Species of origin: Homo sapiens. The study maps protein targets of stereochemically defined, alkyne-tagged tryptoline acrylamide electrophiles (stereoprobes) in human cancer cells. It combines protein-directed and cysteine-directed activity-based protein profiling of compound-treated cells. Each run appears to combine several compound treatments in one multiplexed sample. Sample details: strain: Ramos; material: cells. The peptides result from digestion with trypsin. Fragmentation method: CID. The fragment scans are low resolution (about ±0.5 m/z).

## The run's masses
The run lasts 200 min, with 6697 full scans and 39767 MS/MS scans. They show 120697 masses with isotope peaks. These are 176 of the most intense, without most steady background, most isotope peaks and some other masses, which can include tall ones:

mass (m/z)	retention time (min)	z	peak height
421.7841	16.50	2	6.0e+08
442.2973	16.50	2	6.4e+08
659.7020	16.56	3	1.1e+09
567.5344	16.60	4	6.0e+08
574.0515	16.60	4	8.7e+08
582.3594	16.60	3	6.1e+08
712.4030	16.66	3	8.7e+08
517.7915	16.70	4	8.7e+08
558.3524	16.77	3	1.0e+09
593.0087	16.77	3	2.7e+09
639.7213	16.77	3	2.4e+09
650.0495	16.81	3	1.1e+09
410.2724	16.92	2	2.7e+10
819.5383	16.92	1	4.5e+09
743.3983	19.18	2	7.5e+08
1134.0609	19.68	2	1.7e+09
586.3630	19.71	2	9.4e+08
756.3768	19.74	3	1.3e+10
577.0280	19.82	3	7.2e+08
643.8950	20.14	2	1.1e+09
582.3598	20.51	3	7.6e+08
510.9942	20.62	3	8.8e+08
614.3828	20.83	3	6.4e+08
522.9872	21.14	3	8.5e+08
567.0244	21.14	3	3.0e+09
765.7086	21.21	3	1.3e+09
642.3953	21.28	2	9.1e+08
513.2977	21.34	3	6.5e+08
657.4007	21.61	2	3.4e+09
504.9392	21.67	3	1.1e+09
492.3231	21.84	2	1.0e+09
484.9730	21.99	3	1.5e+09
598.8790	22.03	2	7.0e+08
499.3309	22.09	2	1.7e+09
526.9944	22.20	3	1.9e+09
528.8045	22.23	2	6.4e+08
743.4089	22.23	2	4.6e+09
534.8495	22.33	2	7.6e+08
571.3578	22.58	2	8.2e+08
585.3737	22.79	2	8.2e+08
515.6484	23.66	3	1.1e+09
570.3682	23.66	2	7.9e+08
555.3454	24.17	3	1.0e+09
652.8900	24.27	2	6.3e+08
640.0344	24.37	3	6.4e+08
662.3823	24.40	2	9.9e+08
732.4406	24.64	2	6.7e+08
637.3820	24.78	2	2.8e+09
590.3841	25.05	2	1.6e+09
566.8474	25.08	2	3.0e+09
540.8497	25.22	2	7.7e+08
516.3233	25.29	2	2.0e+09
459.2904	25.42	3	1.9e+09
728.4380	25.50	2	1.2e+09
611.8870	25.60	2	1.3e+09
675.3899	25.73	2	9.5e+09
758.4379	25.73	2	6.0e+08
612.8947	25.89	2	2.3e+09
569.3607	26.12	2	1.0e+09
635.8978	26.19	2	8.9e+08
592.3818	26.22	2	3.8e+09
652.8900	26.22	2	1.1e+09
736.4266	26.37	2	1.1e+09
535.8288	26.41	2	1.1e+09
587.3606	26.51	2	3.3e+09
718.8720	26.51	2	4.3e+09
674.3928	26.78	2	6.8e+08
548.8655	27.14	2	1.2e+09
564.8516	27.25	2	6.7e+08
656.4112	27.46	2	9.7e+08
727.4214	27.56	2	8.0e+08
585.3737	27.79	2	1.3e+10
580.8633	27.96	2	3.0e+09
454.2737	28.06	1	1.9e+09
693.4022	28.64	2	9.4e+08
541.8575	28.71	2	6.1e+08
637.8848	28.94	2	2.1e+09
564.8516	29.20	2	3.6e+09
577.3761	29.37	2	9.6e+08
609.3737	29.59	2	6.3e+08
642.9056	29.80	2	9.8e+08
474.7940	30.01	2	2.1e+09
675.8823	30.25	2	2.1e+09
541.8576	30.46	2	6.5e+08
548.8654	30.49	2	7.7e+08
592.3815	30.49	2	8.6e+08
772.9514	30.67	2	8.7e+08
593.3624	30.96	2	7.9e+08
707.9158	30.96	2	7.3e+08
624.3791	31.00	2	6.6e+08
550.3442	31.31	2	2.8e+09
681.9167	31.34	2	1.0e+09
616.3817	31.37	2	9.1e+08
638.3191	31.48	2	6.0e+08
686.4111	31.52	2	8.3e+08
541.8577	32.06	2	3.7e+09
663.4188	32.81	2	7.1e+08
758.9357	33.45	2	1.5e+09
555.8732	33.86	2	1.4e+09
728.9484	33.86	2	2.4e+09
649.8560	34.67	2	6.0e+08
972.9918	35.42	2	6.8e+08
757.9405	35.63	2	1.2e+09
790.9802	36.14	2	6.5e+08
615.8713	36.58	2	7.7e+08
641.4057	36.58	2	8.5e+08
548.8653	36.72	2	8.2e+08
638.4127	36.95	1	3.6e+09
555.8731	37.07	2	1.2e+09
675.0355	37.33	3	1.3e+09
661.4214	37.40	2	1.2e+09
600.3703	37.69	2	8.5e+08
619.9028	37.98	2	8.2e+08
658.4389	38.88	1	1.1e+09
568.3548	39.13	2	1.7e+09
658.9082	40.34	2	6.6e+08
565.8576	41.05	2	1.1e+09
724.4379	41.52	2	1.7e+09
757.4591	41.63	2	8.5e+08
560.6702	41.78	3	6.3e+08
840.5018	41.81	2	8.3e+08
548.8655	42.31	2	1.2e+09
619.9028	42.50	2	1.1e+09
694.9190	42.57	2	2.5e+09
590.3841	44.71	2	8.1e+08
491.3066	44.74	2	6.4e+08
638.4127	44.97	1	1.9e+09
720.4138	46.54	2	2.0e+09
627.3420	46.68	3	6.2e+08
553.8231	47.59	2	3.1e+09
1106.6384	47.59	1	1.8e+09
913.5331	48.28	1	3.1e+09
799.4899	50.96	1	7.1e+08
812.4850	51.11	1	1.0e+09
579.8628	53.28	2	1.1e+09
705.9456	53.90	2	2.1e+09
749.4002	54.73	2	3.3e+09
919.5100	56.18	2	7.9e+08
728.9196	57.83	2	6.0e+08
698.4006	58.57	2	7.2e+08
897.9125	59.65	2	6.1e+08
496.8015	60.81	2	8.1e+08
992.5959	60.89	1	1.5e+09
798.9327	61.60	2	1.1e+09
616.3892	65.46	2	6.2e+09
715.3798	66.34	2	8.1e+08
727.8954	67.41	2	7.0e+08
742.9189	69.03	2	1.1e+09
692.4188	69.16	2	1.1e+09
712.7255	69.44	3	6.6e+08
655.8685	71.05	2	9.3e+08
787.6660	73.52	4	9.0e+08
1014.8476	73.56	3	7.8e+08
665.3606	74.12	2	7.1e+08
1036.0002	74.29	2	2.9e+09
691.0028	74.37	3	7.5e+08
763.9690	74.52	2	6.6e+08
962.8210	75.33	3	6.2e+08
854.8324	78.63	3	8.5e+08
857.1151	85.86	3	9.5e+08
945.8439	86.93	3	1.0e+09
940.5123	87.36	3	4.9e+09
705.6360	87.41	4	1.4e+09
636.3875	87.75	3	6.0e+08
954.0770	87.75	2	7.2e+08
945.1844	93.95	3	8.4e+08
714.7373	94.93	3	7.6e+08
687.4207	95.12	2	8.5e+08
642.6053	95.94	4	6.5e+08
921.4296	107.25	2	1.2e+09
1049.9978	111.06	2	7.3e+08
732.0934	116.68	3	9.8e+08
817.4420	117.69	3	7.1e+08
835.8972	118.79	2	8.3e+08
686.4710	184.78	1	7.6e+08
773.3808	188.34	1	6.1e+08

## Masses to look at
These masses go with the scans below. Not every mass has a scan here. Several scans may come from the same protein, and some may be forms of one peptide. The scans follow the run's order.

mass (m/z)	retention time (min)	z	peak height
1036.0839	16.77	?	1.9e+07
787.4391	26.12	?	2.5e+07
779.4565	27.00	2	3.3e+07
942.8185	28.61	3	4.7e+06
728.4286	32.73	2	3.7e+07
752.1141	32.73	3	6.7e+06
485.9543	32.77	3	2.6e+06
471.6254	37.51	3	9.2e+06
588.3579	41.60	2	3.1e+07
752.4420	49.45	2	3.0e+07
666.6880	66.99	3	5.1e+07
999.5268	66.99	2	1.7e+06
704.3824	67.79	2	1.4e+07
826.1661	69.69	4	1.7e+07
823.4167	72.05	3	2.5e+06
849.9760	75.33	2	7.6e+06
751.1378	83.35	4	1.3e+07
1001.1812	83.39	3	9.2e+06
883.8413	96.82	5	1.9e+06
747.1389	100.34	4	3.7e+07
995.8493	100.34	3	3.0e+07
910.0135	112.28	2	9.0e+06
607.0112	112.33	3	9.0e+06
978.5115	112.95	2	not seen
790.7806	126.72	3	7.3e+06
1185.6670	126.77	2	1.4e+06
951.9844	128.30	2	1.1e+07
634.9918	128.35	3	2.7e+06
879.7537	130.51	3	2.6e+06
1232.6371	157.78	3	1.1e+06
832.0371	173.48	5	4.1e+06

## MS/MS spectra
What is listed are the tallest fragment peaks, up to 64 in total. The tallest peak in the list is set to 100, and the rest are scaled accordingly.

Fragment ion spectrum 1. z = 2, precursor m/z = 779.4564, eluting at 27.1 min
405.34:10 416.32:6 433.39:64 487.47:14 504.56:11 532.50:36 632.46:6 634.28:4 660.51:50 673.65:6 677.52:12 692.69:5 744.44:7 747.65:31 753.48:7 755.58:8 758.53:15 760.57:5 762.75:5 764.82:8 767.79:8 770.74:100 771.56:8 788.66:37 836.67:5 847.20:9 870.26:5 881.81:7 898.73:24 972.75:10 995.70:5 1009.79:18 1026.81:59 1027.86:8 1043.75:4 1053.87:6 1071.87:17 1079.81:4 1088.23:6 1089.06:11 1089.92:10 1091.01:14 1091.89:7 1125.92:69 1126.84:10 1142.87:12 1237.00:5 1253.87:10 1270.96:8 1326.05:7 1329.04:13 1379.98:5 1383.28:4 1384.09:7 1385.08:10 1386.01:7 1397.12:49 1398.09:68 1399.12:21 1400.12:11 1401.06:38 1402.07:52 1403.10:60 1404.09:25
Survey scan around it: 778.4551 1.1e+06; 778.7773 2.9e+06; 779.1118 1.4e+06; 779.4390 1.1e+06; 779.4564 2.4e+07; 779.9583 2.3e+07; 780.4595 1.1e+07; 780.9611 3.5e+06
Assignments: y3 = 416.32; y4 = 487.47; y6 = 673.65; y8 = 898.73; y9 = 1026.81; y10 = 1125.92; b1 = 433.39; b2 = 532.50; b3 = 660.51; b4 = 788.66; b6 = 972.75; b7 = 1071.87; b8 = 1142.87; b9 = 1270.96; b10 = 1384.09; y8-NH3 = 881.81; y9-NH3 = 1009.79; b7-H2O = 1053.87; b9-NH3 = 1253.87; a1 = 405.34; a2 = 504.56; a3 = 632.46; a4 = 760.57; a7 = 1043.75; y9 isotope = 1027.86; y10 isotope = 1126.84
Peptide candidates:
1. (+304.21)-QVQQPSVAQLR [secure]
Protein: Pre-mRNA-splicing regulator WTAP (WTAP, Q15007)

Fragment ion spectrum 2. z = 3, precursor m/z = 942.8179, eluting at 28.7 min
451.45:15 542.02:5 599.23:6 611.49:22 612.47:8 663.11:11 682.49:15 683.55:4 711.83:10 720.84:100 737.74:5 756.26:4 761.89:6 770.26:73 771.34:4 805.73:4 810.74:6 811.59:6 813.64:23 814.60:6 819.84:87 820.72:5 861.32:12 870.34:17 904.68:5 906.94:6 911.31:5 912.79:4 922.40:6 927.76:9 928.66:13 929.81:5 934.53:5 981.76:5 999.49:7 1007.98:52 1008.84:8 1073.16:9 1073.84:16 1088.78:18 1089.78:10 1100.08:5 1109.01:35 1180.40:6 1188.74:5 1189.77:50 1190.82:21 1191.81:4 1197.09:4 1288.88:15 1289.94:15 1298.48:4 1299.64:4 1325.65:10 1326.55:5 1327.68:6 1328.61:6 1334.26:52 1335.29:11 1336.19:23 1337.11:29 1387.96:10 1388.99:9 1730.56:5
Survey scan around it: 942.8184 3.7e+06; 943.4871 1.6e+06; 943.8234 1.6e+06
Assignments: y1 = 451.45; y2 = 611.49; y3 = 682.49; y4 = 813.64; y5 = 928.66; y6 = 1088.78; y7 = 1189.77; y8 = 1288.88; y9 = 1387.96; b1 = 737.74; b5^2 = 542.02; b6 = 1197.09; b6^2 = 599.23; b7^2 = 663.11; b8^2 = 720.84; b9^2 = 770.26; b10^2 = 819.84; b11^2 = 870.34; b13^2 = 1007.98; b14^2 = 1073.16; b15^2 = 1109.01; b16^2 = 1188.74; b8-H2O^2 = 711.83; b10-H2O^2 = 810.74; b11-H2O^2 = 861.32; y2 isotope = 612.47; y3 isotope = 683.55; y4 isotope = 814.60; y5 isotope = 929.81; y6 isotope = 1089.78; y7 isotope = 1190.82; y8 isotope = 1289.94; y9 isotope = 1388.99
Peptide candidates:
1. (+304.21)-K(+304.21)GSSNNQDVVTC(+57.02)DMAC(+57.02)K(+304.21) [secure]
Protein: Transmembrane protein 214 (TMEM214, Q6NUQ4)

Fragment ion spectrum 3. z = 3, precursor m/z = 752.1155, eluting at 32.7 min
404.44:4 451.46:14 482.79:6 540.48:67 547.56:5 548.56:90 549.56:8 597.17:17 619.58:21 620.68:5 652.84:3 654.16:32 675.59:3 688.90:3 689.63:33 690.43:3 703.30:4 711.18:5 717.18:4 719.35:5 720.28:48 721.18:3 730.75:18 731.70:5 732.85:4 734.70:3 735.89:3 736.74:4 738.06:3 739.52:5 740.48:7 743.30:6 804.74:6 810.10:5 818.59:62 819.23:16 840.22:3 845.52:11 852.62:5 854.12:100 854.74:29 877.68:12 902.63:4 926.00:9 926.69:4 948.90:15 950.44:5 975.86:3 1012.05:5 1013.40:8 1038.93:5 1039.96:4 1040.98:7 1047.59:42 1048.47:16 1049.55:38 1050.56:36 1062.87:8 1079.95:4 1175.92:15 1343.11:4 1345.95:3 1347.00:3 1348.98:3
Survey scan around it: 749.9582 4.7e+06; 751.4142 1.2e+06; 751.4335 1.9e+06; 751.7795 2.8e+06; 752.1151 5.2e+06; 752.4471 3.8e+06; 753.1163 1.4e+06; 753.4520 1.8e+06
Assignments: y1 = 451.46; y2 = 548.56; y3 = 619.58; y5 = 877.68; y8 = 1175.92; y12^2 = 926.00; b1 = 404.44; b5 = 1079.95; b5^2 = 540.48; b6^2 = 597.17; b7^2 = 654.16; b8^2 = 689.63; b10^2 = 818.59; b11^2 = 854.12; b12^2 = 902.63; y2 isotope = 549.56; y3 isotope = 620.68
Peptide candidates:
1. (+304.21)-VK(+304.21)GADINAEEAPK(+304.21) [secure]
Protein: Calcium/calmodulin-dependent protein kinase type IV (CAMK4, Q16566)

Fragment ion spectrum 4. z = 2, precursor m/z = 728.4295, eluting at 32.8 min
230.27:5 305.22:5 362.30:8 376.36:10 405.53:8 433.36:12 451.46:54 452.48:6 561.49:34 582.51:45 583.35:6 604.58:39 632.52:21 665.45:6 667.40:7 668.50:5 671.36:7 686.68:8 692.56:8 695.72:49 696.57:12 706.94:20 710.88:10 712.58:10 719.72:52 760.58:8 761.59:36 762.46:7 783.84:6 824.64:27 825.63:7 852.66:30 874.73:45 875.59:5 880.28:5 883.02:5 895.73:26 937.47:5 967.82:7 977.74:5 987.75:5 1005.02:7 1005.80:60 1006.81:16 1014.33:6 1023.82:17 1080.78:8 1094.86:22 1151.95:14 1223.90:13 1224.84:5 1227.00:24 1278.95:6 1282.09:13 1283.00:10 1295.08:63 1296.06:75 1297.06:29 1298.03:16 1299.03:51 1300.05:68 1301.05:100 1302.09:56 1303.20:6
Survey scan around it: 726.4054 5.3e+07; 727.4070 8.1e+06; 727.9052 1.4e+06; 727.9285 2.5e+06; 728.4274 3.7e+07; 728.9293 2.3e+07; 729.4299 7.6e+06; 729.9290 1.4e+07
Assignments: y1 = 451.46; y2 = 582.51; y3 = 695.72; y4 = 824.64; y5 = 895.73; y6 = 1023.82; y7 = 1094.86; b1 = 362.30; b2 = 433.36; b3 = 561.49; b4 = 632.52; b5 = 761.59; b6 = 874.73; b7 = 1005.80; b7-H2O = 987.75; a2 = 405.53; a7 = 977.74; precursor-H2O^2 = 719.72; y1 isotope = 452.48; y2 isotope = 583.35; y3 isotope = 696.57; b5 isotope = 762.46; y4 isotope = 825.63; b6 isotope = 875.59; b7 isotope = 1006.81
Peptide candidates:
1. (+304.21)-GAQAELMK(+304.21) [secure]
Protein: Calcium/calmodulin-dependent protein kinase type IV (CAMK4, Q16566)

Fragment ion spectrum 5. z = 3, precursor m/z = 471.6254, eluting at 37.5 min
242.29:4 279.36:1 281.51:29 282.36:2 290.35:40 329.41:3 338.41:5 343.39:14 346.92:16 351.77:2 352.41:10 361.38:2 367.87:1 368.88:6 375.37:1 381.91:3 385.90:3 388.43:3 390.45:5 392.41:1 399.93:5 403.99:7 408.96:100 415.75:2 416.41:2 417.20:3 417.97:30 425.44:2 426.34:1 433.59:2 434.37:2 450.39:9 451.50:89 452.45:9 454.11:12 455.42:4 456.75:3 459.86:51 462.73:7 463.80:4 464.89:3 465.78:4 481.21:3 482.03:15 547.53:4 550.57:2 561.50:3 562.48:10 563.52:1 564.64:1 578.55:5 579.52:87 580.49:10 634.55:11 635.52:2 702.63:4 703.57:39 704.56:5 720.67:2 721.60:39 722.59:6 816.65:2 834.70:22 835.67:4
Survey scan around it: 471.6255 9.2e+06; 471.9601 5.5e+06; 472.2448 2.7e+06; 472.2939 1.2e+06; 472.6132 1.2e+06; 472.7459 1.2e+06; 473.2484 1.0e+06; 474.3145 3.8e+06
Assignments: y1 = 451.50; y2 = 579.52; y2^2 = 290.35; y3^2 = 346.92; y4^2 = 390.45; b1 = 434.37; b2 = 547.53; b3 = 634.55; b4 = 721.60; b5 = 834.70; b5^2 = 417.97; b6^2 = 482.03; y2-H2O = 561.50; y2-NH3 = 562.48; b4-H2O = 703.57; b4-H2O^2 = 352.41; b5-H2O^2 = 408.96; y1 isotope = 452.45; y2-NH3 isotope = 563.52; y2 isotope = 580.49; b3 isotope = 635.52; b4-H2O isotope = 704.56; b4 isotope = 722.59; b5 isotope = 835.67
Peptide candidates:
1. (+304.21)-ELSSLQK(+304.21) [secure]
Protein: Centrosomal protein of 44 kDa (CEP44, Q9C0F1)

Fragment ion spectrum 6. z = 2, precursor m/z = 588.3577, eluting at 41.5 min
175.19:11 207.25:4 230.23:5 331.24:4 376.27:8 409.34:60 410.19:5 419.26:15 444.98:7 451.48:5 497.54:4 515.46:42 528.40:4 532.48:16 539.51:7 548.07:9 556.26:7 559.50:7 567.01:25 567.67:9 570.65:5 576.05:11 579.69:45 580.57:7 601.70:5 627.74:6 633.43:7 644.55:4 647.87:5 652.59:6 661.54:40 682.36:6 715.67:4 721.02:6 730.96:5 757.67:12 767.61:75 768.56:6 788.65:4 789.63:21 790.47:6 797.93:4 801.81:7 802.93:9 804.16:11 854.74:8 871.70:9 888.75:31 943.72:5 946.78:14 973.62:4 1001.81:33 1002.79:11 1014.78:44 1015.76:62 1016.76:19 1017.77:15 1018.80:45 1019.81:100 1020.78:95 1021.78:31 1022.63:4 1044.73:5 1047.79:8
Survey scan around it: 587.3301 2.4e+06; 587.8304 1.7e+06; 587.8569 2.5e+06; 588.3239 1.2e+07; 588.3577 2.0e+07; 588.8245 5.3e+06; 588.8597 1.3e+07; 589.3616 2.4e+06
Assignments: y1 = 175.19; y4 = 515.46; y6 = 757.67; b1 = 419.26; b2 = 532.48; b3 = 661.54; b4 = 789.63; b5 = 888.75; b6 = 1001.81; y4-H2O = 497.54; b5-NH3 = 871.70; a3 = 633.43; precursor-H2O^2 = 579.69; b4 isotope = 790.47; b6 isotope = 1002.79
Peptide candidates:
1. (+304.21)-NLEQVLR [secure]
Protein: Centrosomal protein of 44 kDa (CEP44, Q9C0F1)

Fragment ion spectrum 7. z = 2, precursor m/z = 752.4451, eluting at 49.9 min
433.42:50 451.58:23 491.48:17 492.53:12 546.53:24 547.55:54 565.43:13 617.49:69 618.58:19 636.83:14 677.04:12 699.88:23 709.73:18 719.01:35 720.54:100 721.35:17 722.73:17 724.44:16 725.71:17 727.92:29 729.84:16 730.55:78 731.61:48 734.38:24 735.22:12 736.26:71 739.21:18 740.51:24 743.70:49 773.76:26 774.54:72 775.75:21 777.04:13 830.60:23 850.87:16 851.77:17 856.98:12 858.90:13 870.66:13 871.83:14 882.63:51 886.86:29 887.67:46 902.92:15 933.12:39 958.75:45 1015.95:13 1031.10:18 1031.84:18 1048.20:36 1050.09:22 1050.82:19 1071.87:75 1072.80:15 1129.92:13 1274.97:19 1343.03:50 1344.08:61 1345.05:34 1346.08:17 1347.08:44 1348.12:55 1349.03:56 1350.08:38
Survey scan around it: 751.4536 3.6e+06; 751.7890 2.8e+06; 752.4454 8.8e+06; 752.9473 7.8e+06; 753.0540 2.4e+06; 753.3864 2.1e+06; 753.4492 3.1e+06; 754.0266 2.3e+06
Assignments: y7 = 774.54; y8 = 887.67; y9 = 958.75; y10 = 1071.87; b1 = 433.42; b2 = 546.53; b3 = 617.49; b4 = 730.55; b6 = 886.86; b8 = 1129.92; y8-NH3 = 870.66; precursor-H2O^2 = 743.70; b4 isotope = 731.61; y10 isotope = 1072.80
Peptide candidates:
1. (+304.21)-QLAIGVNEVTR [secure]
Protein: Ribonuclease P protein subunit p38 (RPP38, P78345)

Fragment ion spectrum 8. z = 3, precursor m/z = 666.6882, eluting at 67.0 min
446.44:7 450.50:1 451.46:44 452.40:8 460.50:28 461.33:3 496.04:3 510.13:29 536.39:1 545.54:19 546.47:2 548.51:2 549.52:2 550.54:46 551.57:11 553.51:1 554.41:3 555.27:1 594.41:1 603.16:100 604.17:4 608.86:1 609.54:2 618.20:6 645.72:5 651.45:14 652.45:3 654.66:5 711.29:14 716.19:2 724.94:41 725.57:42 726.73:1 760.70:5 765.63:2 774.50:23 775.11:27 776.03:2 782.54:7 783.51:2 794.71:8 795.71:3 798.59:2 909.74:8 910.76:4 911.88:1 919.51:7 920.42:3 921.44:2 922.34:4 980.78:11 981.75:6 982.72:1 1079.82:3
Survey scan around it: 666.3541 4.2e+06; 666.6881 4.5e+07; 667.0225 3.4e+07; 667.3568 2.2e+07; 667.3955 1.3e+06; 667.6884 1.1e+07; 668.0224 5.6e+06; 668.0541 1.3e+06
Assignments: y1 = 451.46; y2 = 550.54; y4 = 794.71; y5 = 909.74; y6 = 980.78; y7 = 1079.82; b3 = 651.45; b4 = 782.54; b5 = 919.51; b5^2 = 460.50; b6^2 = 510.13; b7^2 = 545.54; b8^2 = 603.16; b10^2 = 724.94; b11^2 = 774.50; y1 isotope = 452.40; y2 isotope = 551.57; b3 isotope = 652.45; b4 isotope = 783.51; y4 isotope = 795.71; y5 isotope = 910.76; b5 isotope = 920.42; y6 isotope = 981.75
Peptide candidates:
1. (+304.21)-AC(+57.02)DMHVADMLVK(+304.21) [secure]
Protein: Caspase-2 (CASP2, P42575)

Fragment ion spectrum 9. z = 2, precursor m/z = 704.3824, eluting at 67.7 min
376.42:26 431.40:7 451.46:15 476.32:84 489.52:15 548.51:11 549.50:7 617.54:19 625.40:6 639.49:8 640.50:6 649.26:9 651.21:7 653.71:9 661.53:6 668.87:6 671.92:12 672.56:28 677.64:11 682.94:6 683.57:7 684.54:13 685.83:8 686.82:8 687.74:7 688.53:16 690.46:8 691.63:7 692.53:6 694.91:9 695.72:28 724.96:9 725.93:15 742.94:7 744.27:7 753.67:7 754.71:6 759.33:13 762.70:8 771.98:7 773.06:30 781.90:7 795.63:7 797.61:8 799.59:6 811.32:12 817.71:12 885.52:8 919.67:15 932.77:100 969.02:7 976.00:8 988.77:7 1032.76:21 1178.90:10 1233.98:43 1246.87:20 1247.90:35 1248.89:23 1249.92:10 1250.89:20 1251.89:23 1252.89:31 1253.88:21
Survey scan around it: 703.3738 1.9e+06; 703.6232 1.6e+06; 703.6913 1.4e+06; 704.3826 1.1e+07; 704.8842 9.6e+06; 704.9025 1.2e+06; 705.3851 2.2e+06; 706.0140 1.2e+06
Assignments: y3 = 476.32; y8 = 919.67; y9 = 1032.76; b1 = 376.42; b2 = 489.52; b4 = 617.54; b6 = 817.71; b7 = 932.77; b9 = 1233.98; b6-H2O = 799.59; precursor-H2O^2 = 695.72
Peptide candidates:
1. (+304.21)-ALGASLDWDR [secure]
Protein: Valine--tRNA ligase, mitochondrial (VARS2, Q5ST30)

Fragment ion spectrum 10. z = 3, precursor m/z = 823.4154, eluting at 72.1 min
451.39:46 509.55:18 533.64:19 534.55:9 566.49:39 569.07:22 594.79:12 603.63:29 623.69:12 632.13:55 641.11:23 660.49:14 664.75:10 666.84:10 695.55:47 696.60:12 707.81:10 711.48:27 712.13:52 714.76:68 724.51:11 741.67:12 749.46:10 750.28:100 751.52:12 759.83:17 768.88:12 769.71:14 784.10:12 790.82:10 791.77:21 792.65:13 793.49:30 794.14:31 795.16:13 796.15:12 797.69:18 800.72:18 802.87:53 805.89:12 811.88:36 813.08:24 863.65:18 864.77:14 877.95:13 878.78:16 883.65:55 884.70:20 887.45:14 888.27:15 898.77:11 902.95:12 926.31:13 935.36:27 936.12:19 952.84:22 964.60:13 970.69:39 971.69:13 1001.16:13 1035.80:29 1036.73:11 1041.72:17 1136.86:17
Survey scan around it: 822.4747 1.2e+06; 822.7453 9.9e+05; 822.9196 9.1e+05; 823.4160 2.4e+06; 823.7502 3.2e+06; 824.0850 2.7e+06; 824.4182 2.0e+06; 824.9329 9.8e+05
Assignments: y1 = 451.39; y2 = 566.49; y3 = 695.55; y5 = 883.65; y6 = 970.69; y7 = 1041.72; y9^2 = 623.69; b5 = 863.65; b6 = 964.60; b7 = 1035.80; b8 = 1136.86; b10^2 = 641.11; b11^2 = 714.76; b12^2 = 750.28; b13^2 = 793.49; b9-H2O^2 = 603.63; b10-H2O^2 = 632.13; b15-H2O^2 = 878.78; y3 isotope = 696.60; y5 isotope = 884.70; y6 isotope = 971.69; b7 isotope = 1036.73
Peptide candidates:
1. (+304.21)-EVMQATATSGFASGMEDK(+304.21) [secure]
Protein: WW domain-containing adapter protein with coiled-coil (WAC, Q9BTA9)

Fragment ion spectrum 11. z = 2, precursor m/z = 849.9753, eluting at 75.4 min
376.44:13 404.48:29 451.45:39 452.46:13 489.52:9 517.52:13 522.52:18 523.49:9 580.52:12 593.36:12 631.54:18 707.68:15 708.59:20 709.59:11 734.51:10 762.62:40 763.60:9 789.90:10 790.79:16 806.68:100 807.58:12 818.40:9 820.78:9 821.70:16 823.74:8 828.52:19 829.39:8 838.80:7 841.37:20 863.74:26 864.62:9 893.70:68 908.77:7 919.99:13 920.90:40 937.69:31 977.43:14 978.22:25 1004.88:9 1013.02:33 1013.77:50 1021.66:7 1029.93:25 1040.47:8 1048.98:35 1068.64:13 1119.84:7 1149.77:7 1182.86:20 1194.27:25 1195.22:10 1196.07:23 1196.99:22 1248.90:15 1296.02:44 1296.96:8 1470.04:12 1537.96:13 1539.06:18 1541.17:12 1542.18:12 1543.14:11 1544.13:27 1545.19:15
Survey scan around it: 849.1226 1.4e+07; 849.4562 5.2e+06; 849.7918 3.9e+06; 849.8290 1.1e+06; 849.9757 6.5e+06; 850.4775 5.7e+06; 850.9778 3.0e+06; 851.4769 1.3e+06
Assignments: y1 = 451.45; y2 = 580.52; y3 = 709.59; y4 = 806.68; y5 = 937.69; y6 = 1068.64; y7 = 1182.86; y8 = 1296.02; b1 = 404.48; b2 = 517.52; b3 = 631.54; b4 = 762.62; b5 = 893.70; b7 = 1119.84; b8 = 1248.90; a1 = 376.44; a2 = 489.52; precursor-H2O^2 = 841.37; y1 isotope = 452.46; b4 isotope = 763.60; y4 isotope = 807.58; y8 isotope = 1296.96
Peptide candidates:
1. (+304.21)-VLNMMPEEK(+304.21) [secure]
Protein: Tudor-interacting repair regulator protein (NUDT16L1, Q9BRJ7)

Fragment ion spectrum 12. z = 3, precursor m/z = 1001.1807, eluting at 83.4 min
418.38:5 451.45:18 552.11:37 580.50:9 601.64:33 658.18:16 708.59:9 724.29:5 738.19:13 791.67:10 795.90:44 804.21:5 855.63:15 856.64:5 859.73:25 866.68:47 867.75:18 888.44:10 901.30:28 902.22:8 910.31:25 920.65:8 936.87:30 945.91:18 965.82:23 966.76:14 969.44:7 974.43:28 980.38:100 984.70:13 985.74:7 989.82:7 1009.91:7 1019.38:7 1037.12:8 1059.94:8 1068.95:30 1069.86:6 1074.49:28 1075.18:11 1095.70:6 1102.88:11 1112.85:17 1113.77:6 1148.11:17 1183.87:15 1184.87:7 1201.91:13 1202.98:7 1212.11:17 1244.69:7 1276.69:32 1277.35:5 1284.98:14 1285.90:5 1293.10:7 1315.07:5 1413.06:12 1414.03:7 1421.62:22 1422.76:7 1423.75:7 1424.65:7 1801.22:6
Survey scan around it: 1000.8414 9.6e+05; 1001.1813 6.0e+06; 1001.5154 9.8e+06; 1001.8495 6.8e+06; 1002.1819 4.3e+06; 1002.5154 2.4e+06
Assignments: y1 = 451.45; y2 = 580.50; y3 = 708.59; y4 = 855.63; y5 = 984.70; y6 = 1112.85; y7 = 1183.87; y8 = 1284.98; y9 = 1413.06; y14^2 = 1019.38; y15^2 = 1068.95; y19^2 = 1293.10; b1 = 418.38; b5 = 866.68; b6 = 965.82; b7 = 1102.88; b7^2 = 552.11; b8 = 1201.91; b8^2 = 601.64; b9 = 1315.07; b9^2 = 658.18; b10^2 = 738.19; b11^2 = 795.90; b12^2 = 859.73; b13^2 = 910.31; b14^2 = 945.91; b15^2 = 1009.91; b16^2 = 1074.49; y6-NH3 = 1095.70; y15-H2O^2 = 1059.94; b14-H2O^2 = 936.87; y12^2 or b13-H2O^2 = 901.30; y4 isotope = 856.64; b5 isotope = 867.75; b6 isotope = 966.76; y5 isotope = 985.74; y6 isotope = 1113.77; y7 isotope = 1184.87; b8 isotope = 1202.98; y8 isotope = 1285.90; y9 isotope = 1414.03
Peptide candidates:
1. (+304.21)-LLGYDVHVLC(+57.02)DQTAQEM(+15.99)QEK(+304.21) [secure]
Protein: Caspase-2 (CASP2, P42575)

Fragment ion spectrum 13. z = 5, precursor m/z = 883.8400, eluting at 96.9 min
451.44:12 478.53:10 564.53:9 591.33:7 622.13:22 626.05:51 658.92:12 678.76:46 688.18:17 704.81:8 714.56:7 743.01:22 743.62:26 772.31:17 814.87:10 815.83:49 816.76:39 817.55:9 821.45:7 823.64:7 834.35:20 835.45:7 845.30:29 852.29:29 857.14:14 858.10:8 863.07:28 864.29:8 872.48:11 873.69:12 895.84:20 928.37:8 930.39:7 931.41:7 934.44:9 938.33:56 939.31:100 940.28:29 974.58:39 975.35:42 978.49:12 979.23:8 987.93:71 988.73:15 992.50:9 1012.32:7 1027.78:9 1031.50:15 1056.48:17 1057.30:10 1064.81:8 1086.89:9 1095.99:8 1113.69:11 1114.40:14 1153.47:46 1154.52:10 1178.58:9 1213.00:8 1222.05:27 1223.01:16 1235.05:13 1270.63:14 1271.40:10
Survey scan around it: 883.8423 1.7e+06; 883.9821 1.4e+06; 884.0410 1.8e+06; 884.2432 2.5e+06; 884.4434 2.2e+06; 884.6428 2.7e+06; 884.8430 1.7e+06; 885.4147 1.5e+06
Assignments: y1 = 451.44; y5^2 = 478.53; y7^2 = 591.33; y9^2 = 714.56; y13^2 = 939.31; y14^2 = 974.58; y15^2 = 1056.48; y16^2 = 1113.69; y18^2 = 1222.05; b5^2 = 622.13; b6^2 = 678.76; b9^2 = 873.69; b11^2 = 987.93; b14^2 = 1153.47; b15^2 = 1235.05; b7^2 or y16^3 = 743.01
Peptide candidates:
1. (+304.21)-K(+304.21)NDEFIEFNEVSEDYASC(+57.02)SDMDLLNPHRK(+304.21) [secure]
Protein: Centrosomal protein of 44 kDa (CEP44, Q9C0F1)

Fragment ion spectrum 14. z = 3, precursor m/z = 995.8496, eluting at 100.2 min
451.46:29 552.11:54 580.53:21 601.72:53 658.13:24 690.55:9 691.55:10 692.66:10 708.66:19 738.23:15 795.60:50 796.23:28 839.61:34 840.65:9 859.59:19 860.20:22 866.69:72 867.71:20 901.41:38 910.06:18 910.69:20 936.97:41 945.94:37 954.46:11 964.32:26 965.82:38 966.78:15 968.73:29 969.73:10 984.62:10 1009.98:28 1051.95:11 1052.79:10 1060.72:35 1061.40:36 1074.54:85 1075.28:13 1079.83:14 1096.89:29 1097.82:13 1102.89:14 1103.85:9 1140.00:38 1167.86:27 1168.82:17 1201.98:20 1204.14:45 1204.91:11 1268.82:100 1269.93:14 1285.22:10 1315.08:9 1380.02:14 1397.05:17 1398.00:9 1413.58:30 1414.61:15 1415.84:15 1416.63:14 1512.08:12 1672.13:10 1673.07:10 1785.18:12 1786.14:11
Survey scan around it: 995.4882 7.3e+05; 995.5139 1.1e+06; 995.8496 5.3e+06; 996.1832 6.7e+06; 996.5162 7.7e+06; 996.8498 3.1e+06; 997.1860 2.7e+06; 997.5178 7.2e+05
Against scan 12, the neutral mass is about 15.99 Da lighter. Shared peaks include scan 12's b12^2, b13^2, b14^2, b15^2, b16^2, y1, y2 and y3. Moved by the same mass: scan 12's y4 to 839.61, y5 to 968.73, y6 to 1096.89, y7 to 1167.86, y8 to 1268.82.
Assignments: y1 = 451.46; y2 = 580.53; y3 = 708.66; y4 = 839.61; y5 = 968.73; y6 = 1096.89; y7 = 1167.86; y8 = 1268.82; y15^2 = 1060.72; b5 = 866.69; b6 = 965.82; b7 = 1102.89; b7^2 = 552.11; b8 = 1201.98; b8^2 = 601.72; b9 = 1315.08; b9^2 = 658.13; b10^2 = 738.23; b11^2 = 795.60; b12^2 = 859.59; b13^2 = 910.06; b14^2 = 945.94; b15^2 = 1009.98; b16^2 = 1074.54; b17^2 = 1140.00; y3-H2O = 690.55; y3-NH3 = 691.55; b13-H2O^2 = 901.41; y4 isotope = 840.65; b5 isotope = 867.71; b6 isotope = 966.78; y5 isotope = 969.73; y6 isotope = 1097.82; b7 isotope = 1103.85; y7 isotope = 1168.82; y8 isotope = 1269.93
Peptide candidates:
1. (+304.21)-LLGYDVHVLC(+57.02)DQTAQEMQEK(+304.21) [secure]
Protein: Caspase-2 (CASP2, P42575)

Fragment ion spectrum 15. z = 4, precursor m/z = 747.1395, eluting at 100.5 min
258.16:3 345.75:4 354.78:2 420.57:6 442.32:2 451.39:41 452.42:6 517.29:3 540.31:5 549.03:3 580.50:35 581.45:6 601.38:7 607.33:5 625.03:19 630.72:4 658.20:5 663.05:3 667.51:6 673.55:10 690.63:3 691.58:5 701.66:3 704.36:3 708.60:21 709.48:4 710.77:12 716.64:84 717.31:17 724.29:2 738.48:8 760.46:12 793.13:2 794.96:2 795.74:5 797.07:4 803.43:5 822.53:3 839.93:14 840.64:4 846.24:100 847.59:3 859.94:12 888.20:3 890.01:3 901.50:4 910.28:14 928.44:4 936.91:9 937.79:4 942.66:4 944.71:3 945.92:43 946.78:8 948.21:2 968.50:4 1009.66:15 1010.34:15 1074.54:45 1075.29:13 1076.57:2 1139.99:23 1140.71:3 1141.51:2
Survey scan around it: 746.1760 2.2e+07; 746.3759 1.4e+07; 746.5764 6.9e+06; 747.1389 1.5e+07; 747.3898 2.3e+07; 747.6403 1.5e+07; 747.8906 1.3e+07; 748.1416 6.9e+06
Same neutral mass as scan 14, at another charge and at about the same time. Shared peaks include that scan's b14^2, b15^2, b16^2, b17^2, y1, y2, y3 and y5.
Assignments: y1 = 451.39; y2 = 580.50; y3 = 708.60; y5 = 968.50; y13^2 = 942.66; b11^2 = 795.74; b12^2 = 859.94; b13^2 = 910.28; b14^2 = 945.92; b15^2 = 1009.66; b16^2 = 1074.54; b17^2 = 1139.99; y4-NH3 = 822.53; b14-H2O^2 = 936.91; y1 isotope = 452.42; y2 isotope = 581.45; y3 isotope = 709.48
Peptide candidates:
1. (+304.21)-LLGYDVHVLC(+57.02)DQTAQEMQEK(+304.21) [secure]
Protein: Caspase-2 (CASP2, P42575)

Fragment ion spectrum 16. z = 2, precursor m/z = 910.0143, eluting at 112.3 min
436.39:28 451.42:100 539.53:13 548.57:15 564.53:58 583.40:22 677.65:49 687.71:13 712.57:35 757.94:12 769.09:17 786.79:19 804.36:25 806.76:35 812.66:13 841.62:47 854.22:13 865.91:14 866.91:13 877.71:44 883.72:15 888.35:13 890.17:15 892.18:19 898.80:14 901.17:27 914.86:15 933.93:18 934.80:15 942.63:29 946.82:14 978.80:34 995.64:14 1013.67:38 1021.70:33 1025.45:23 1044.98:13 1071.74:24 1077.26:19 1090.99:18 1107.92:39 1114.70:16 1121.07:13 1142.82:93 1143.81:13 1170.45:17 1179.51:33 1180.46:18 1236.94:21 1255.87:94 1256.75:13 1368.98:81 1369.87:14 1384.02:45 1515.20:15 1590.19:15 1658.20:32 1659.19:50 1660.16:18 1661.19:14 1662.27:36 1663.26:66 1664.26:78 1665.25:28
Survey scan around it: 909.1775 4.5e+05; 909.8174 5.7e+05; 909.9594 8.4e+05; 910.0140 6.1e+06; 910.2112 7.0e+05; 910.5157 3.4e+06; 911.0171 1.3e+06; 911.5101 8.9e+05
Assignments: y1 = 451.42; y2 = 564.53; y3 = 677.65; y4 = 806.76; y5 = 877.71; y6 = 978.80; y7 = 1107.92; y8 = 1236.94; y9 = 1384.02; b1 = 436.39; b2 = 583.40; b3 = 712.57; b4 = 841.62; b5 = 942.63; b6 = 1013.67; b7 = 1142.82; b8 = 1255.87; b9 = 1368.98; b6-H2O = 995.64; a7 = 1114.70; precursor-H2O^2 = 901.17; b7 isotope = 1143.81; b8 isotope = 1256.75; b9 isotope = 1369.87
Peptide candidates:
1. (+304.21)-MFEETAELLK(+304.21) [secure]
Protein: Centrosomal protein of 44 kDa (CEP44, Q9C0F1)

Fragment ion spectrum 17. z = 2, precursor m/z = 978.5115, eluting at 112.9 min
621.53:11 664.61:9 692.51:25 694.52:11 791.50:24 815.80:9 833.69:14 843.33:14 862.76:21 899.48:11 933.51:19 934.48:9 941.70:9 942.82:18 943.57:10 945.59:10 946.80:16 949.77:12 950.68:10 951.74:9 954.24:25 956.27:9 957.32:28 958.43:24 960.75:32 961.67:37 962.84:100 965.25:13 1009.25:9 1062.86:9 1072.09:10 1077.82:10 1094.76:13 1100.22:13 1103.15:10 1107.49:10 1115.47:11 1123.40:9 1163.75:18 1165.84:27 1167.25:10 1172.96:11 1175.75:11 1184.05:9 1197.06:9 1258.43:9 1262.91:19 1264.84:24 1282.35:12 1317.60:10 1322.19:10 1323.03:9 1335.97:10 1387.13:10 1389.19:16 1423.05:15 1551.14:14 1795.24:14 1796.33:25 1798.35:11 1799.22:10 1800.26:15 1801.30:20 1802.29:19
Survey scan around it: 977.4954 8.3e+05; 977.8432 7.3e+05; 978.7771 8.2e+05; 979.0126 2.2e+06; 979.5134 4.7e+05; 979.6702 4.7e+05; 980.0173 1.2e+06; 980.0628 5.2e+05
Assignments: y5 = 694.52; y8 = 1094.76; y9 = 1165.84; y10 = 1264.84; y11 = 1335.97; y12 = 1423.05; y13 = 1551.14; b3 = 621.53; b4 = 692.51; b5 = 791.50; b6 = 862.76; b8 = 1163.75; b9 = 1262.91; y7-H2O = 961.67; b7-NH3 = 960.75; a4 = 664.61
Peptide candidates:
1. (+304.21)-TQSAVADWVYNELR [secure]
Protein: Toll-like receptor 9 (TLR9, Q9NR96)

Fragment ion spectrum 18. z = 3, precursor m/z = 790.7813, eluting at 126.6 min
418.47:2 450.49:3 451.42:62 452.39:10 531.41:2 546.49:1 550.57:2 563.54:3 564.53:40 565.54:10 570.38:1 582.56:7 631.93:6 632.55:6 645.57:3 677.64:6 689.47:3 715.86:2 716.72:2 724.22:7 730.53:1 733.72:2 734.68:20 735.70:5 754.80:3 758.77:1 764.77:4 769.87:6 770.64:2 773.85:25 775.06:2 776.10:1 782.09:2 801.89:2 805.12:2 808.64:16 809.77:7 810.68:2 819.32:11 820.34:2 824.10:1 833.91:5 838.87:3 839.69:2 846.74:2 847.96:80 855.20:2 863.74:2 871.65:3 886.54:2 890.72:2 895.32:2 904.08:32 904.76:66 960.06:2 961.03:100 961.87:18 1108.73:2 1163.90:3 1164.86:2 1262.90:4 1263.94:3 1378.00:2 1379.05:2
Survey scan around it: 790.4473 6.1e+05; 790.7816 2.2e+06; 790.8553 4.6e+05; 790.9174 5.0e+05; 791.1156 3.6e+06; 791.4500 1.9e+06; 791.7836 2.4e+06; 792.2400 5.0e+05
Assignments: y1 = 451.42; y2 = 564.53; y3 = 677.64; y4 = 734.68; y7 = 1108.73; b1 = 418.47; b2 = 531.41; b3 = 645.57; b4 = 808.64; b7 = 1163.90; b7^2 = 582.56; b8 = 1262.90; b8^2 = 631.93; b9^2 = 689.47; b11^2 = 819.32; b13^2 = 904.08; y11-NH3^2 = 773.85; b13-H2O^2 = 895.32; y1 isotope = 452.39; y2 isotope = 565.54; y4 isotope = 735.70; b4 isotope = 809.77; b7 isotope = 1164.86; b8 isotope = 1263.94
Peptide candidates:
1. (+304.21)-LLNYPEEVDC(+57.02)VGLIK(+304.21) [secure]
Protein: Centrosomal protein of 44 kDa (CEP44, Q9C0F1)

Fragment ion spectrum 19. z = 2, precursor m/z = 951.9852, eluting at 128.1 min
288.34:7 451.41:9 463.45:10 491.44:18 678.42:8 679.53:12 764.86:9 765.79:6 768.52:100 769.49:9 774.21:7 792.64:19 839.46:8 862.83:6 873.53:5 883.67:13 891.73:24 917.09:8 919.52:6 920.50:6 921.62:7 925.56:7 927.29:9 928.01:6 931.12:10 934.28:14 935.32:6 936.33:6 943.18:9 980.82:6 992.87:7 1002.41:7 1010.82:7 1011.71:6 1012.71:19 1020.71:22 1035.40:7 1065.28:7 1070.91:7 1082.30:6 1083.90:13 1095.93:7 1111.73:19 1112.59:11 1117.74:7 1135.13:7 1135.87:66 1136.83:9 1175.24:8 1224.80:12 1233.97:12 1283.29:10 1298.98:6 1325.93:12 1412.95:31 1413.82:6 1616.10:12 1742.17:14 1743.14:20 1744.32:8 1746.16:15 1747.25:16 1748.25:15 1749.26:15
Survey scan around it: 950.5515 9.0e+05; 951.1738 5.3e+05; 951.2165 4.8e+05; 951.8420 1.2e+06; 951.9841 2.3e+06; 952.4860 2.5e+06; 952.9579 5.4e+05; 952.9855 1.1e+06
Assignments: y2 = 288.34; y6 = 768.52; y7 = 883.67; y8 = 1012.71; y9 = 1111.73; y10 = 1224.80; y11 = 1325.93; y12 = 1412.95; b1 = 491.44; b3 = 679.53; b4 = 792.64; b5 = 891.73; b6 = 1020.71; b7 = 1135.87; b8 = 1298.98; b11 = 1616.10; b5-H2O = 873.53; b7-H2O = 1117.74; a1 = 463.45; a4 = 764.86; a6 = 992.87; precursor-H2O^2 = 943.18; y6 isotope = 769.49; y9 isotope = 1112.59; b7 isotope = 1136.83; y12 isotope = 1413.82
Peptide candidates:
1. (+304.21)-WSTLVEDYGMELR [secure]
Protein: 26S proteasome non-ATPase regulatory subunit 12 (PSMD12, O00232)

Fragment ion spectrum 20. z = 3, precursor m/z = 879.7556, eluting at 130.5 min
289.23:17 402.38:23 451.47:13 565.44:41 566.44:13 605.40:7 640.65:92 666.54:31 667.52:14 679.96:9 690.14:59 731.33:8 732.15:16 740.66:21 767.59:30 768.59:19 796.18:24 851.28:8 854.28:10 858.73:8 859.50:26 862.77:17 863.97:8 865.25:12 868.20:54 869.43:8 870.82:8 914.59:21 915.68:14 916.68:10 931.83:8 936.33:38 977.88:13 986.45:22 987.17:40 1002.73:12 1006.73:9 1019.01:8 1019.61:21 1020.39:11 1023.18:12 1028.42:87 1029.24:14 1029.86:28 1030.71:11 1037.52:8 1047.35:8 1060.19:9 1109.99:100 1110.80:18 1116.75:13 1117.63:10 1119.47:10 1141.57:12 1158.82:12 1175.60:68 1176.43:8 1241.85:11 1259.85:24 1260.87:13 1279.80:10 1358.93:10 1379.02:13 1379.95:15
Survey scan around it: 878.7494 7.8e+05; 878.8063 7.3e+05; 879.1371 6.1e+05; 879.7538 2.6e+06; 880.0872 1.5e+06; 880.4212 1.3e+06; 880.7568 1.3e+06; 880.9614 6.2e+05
Assignments: y2 = 289.23; y3 = 402.38; y4 = 565.44; y5 = 666.54; y6 = 767.59; y7 = 914.59; y9 = 1158.82; y10 = 1259.85; y11 = 1358.93; y11^2 = 679.96; b3 = 605.40; b6 = 1002.73; b7 = 1116.75; b8 = 1279.80; b8^2 = 640.65; b9^2 = 690.14; b10^2 = 740.66; b12^2 = 862.77; b13^2 = 936.33; b11-H2O^2 = 796.18; b15-H2O^2 = 1028.42; y18^2 or b16-H2O^2 = 1109.99; y4 isotope = 566.44; y5 isotope = 667.52; b7 isotope = 1117.63; y10 isotope = 1260.87
Peptide candidates:
1. (+304.21)-NADYFSNYVTEDFTTYINR [secure]
Protein: OTU domain-containing protein 5 (OTUD5, Q96G74)

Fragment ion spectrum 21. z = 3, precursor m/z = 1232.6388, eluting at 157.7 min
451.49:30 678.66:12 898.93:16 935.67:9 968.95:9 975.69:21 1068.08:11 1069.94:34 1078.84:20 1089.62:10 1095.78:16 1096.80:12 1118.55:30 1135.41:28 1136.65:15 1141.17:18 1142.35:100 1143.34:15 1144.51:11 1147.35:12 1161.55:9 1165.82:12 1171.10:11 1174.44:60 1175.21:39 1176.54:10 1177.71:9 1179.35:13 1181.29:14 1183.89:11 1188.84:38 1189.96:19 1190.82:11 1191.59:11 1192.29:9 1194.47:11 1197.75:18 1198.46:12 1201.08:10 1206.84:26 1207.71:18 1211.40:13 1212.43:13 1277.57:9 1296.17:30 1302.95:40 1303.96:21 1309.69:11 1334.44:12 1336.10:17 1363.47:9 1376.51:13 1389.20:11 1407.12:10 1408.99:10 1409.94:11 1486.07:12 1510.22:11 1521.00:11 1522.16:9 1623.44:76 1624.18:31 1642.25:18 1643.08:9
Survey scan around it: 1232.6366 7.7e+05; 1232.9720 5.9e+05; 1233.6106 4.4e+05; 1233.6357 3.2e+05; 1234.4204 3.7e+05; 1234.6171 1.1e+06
Assignments: y1 = 451.49; y3 = 678.66; y5 = 935.67; y6 = 1095.78; y9 = 1408.99; b6 = 975.69; b7 = 1089.62; b8 = 1188.84; b9 = 1302.95; b17^2 = 1078.84; b19^2 = 1201.08; y7-H2O = 1206.84; b17-H2O^2 = 1069.94; b18-H2O^2 = 1135.41; y6 isotope = 1096.80; b8 isotope = 1189.96; y7-H2O isotope = 1207.71
Peptide candidates:
1. (+304.21)-AEQQDVNVNPEITALQTMLAEC(+57.02)QENLK(+304.21) at M+1 [uncertain]
2. (+304.21)-AEQQDVNVNPEITALQ(+0.98)TMLAEC(+57.02)QENLK(+304.21) [outside chance]
3. (+304.21)-AEQQDVNVN(+0.98)PEITALQTMLAEC(+57.02)QENLK(+304.21) [outside chance]
The extra dalton could be deamidation or an isotope peak.
Protein: Centrosomal protein of 44 kDa (CEP44, Q9C0F1)

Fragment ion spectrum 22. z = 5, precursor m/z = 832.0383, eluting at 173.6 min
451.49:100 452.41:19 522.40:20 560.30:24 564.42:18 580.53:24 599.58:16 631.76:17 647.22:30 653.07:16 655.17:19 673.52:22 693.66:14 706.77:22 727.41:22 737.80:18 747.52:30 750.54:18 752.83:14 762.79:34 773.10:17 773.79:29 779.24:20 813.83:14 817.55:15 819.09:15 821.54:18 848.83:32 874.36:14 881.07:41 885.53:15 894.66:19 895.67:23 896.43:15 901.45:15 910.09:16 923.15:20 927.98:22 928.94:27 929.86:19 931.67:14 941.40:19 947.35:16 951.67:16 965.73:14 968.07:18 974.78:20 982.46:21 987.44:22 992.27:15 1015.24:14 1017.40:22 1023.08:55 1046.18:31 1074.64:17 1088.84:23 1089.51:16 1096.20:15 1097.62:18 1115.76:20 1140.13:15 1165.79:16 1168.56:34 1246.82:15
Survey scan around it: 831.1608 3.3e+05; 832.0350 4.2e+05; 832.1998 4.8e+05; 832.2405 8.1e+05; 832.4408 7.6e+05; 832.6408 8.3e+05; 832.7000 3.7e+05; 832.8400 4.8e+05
Assignments: none made
Peptide candidates: unidentified

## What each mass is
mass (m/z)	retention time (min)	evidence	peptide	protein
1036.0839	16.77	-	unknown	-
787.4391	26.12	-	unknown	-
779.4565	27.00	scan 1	(+304.21)-QVQQPSVAQLR	WTAP
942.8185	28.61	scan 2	(+304.21)-K(+304.21)GSSNNQDVVTC(+57.02)DMAC(+57.02)K(+304.21)	TMEM214
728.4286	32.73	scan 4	(+304.21)-GAQAELMK(+304.21)	CAMK4
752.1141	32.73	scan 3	(+304.21)-VK(+304.21)GADINAEEAPK(+304.21)	CAMK4
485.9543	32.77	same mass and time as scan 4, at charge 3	(+304.21)-GAQAELMK(+304.21)	CAMK4
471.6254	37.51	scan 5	(+304.21)-ELSSLQK(+304.21)	CEP44
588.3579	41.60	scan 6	(+304.21)-NLEQVLR	CEP44
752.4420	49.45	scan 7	(+304.21)-QLAIGVNEVTR	RPP38
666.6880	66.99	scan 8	(+304.21)-AC(+57.02)DMHVADMLVK(+304.21)	CASP2
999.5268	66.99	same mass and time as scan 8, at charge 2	(+304.21)-AC(+57.02)DMHVADMLVK(+304.21)	CASP2
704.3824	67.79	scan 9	(+304.21)-ALGASLDWDR	VARS2
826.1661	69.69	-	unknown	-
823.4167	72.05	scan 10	(+304.21)-EVMQATATSGFASGMEDK(+304.21)	WAC
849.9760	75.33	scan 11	(+304.21)-VLNMMPEEK(+304.21)	NUDT16L1
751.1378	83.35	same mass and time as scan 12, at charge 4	(+304.21)-LLGYDVHVLC(+57.02)DQTAQEM(+15.99)QEK(+304.21)	CASP2
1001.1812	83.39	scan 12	(+304.21)-LLGYDVHVLC(+57.02)DQTAQEM(+15.99)QEK(+304.21)	CASP2
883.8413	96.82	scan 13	(+304.21)-K(+304.21)NDEFIEFNEVSEDYASC(+57.02)SDMDLLNPHRK(+304.21)	CEP44
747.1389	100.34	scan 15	(+304.21)-LLGYDVHVLC(+57.02)DQTAQEMQEK(+304.21)	CASP2
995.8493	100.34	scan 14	(+304.21)-LLGYDVHVLC(+57.02)DQTAQEMQEK(+304.21)	CASP2
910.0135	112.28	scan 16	(+304.21)-MFEETAELLK(+304.21)	CEP44
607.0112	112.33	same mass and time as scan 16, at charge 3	(+304.21)-MFEETAELLK(+304.21)	CEP44
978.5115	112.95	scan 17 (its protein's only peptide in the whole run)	(+304.21)-TQSAVADWVYNELR	TLR9 (rests on one peptide)
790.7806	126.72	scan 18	(+304.21)-LLNYPEEVDC(+57.02)VGLIK(+304.21)	CEP44
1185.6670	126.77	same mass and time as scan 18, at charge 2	(+304.21)-LLNYPEEVDC(+57.02)VGLIK(+304.21)	CEP44
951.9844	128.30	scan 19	(+304.21)-WSTLVEDYGMELR	PSMD12
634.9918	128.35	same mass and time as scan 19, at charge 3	(+304.21)-WSTLVEDYGMELR	PSMD12
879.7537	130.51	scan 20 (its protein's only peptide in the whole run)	(+304.21)-NADYFSNYVTEDFTTYINR	OTUD5 (rests on one peptide)
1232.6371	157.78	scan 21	(+304.21)-AEQQDVNVNPEITALQTMLAEC(+57.02)QENLK(+304.21) at M+1 (uncertain)	CEP44
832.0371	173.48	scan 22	unknown	-

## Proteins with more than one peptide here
- Scans 3 and 4: 2 peptides of Calcium/calmodulin-dependent protein kinase type IV (CAMK4, Q16566). These scans cover residues 389-396 and 403-415 of its 473 residues.
- Scans 5, 6, 13, 16, 18 and 21: 6 peptides of Centrosomal protein of 44 kDa (CEP44, Q9C0F1). These scans cover residues 12-33, 122-128, 223-249, 295-323 and 375-384 of its 390 residues.
- Scans 8, 12, 14 and 15: 2 peptides of Caspase-2 (CASP2, P42575). These scans cover residues 235-254 and 398-409 of its 452 residues.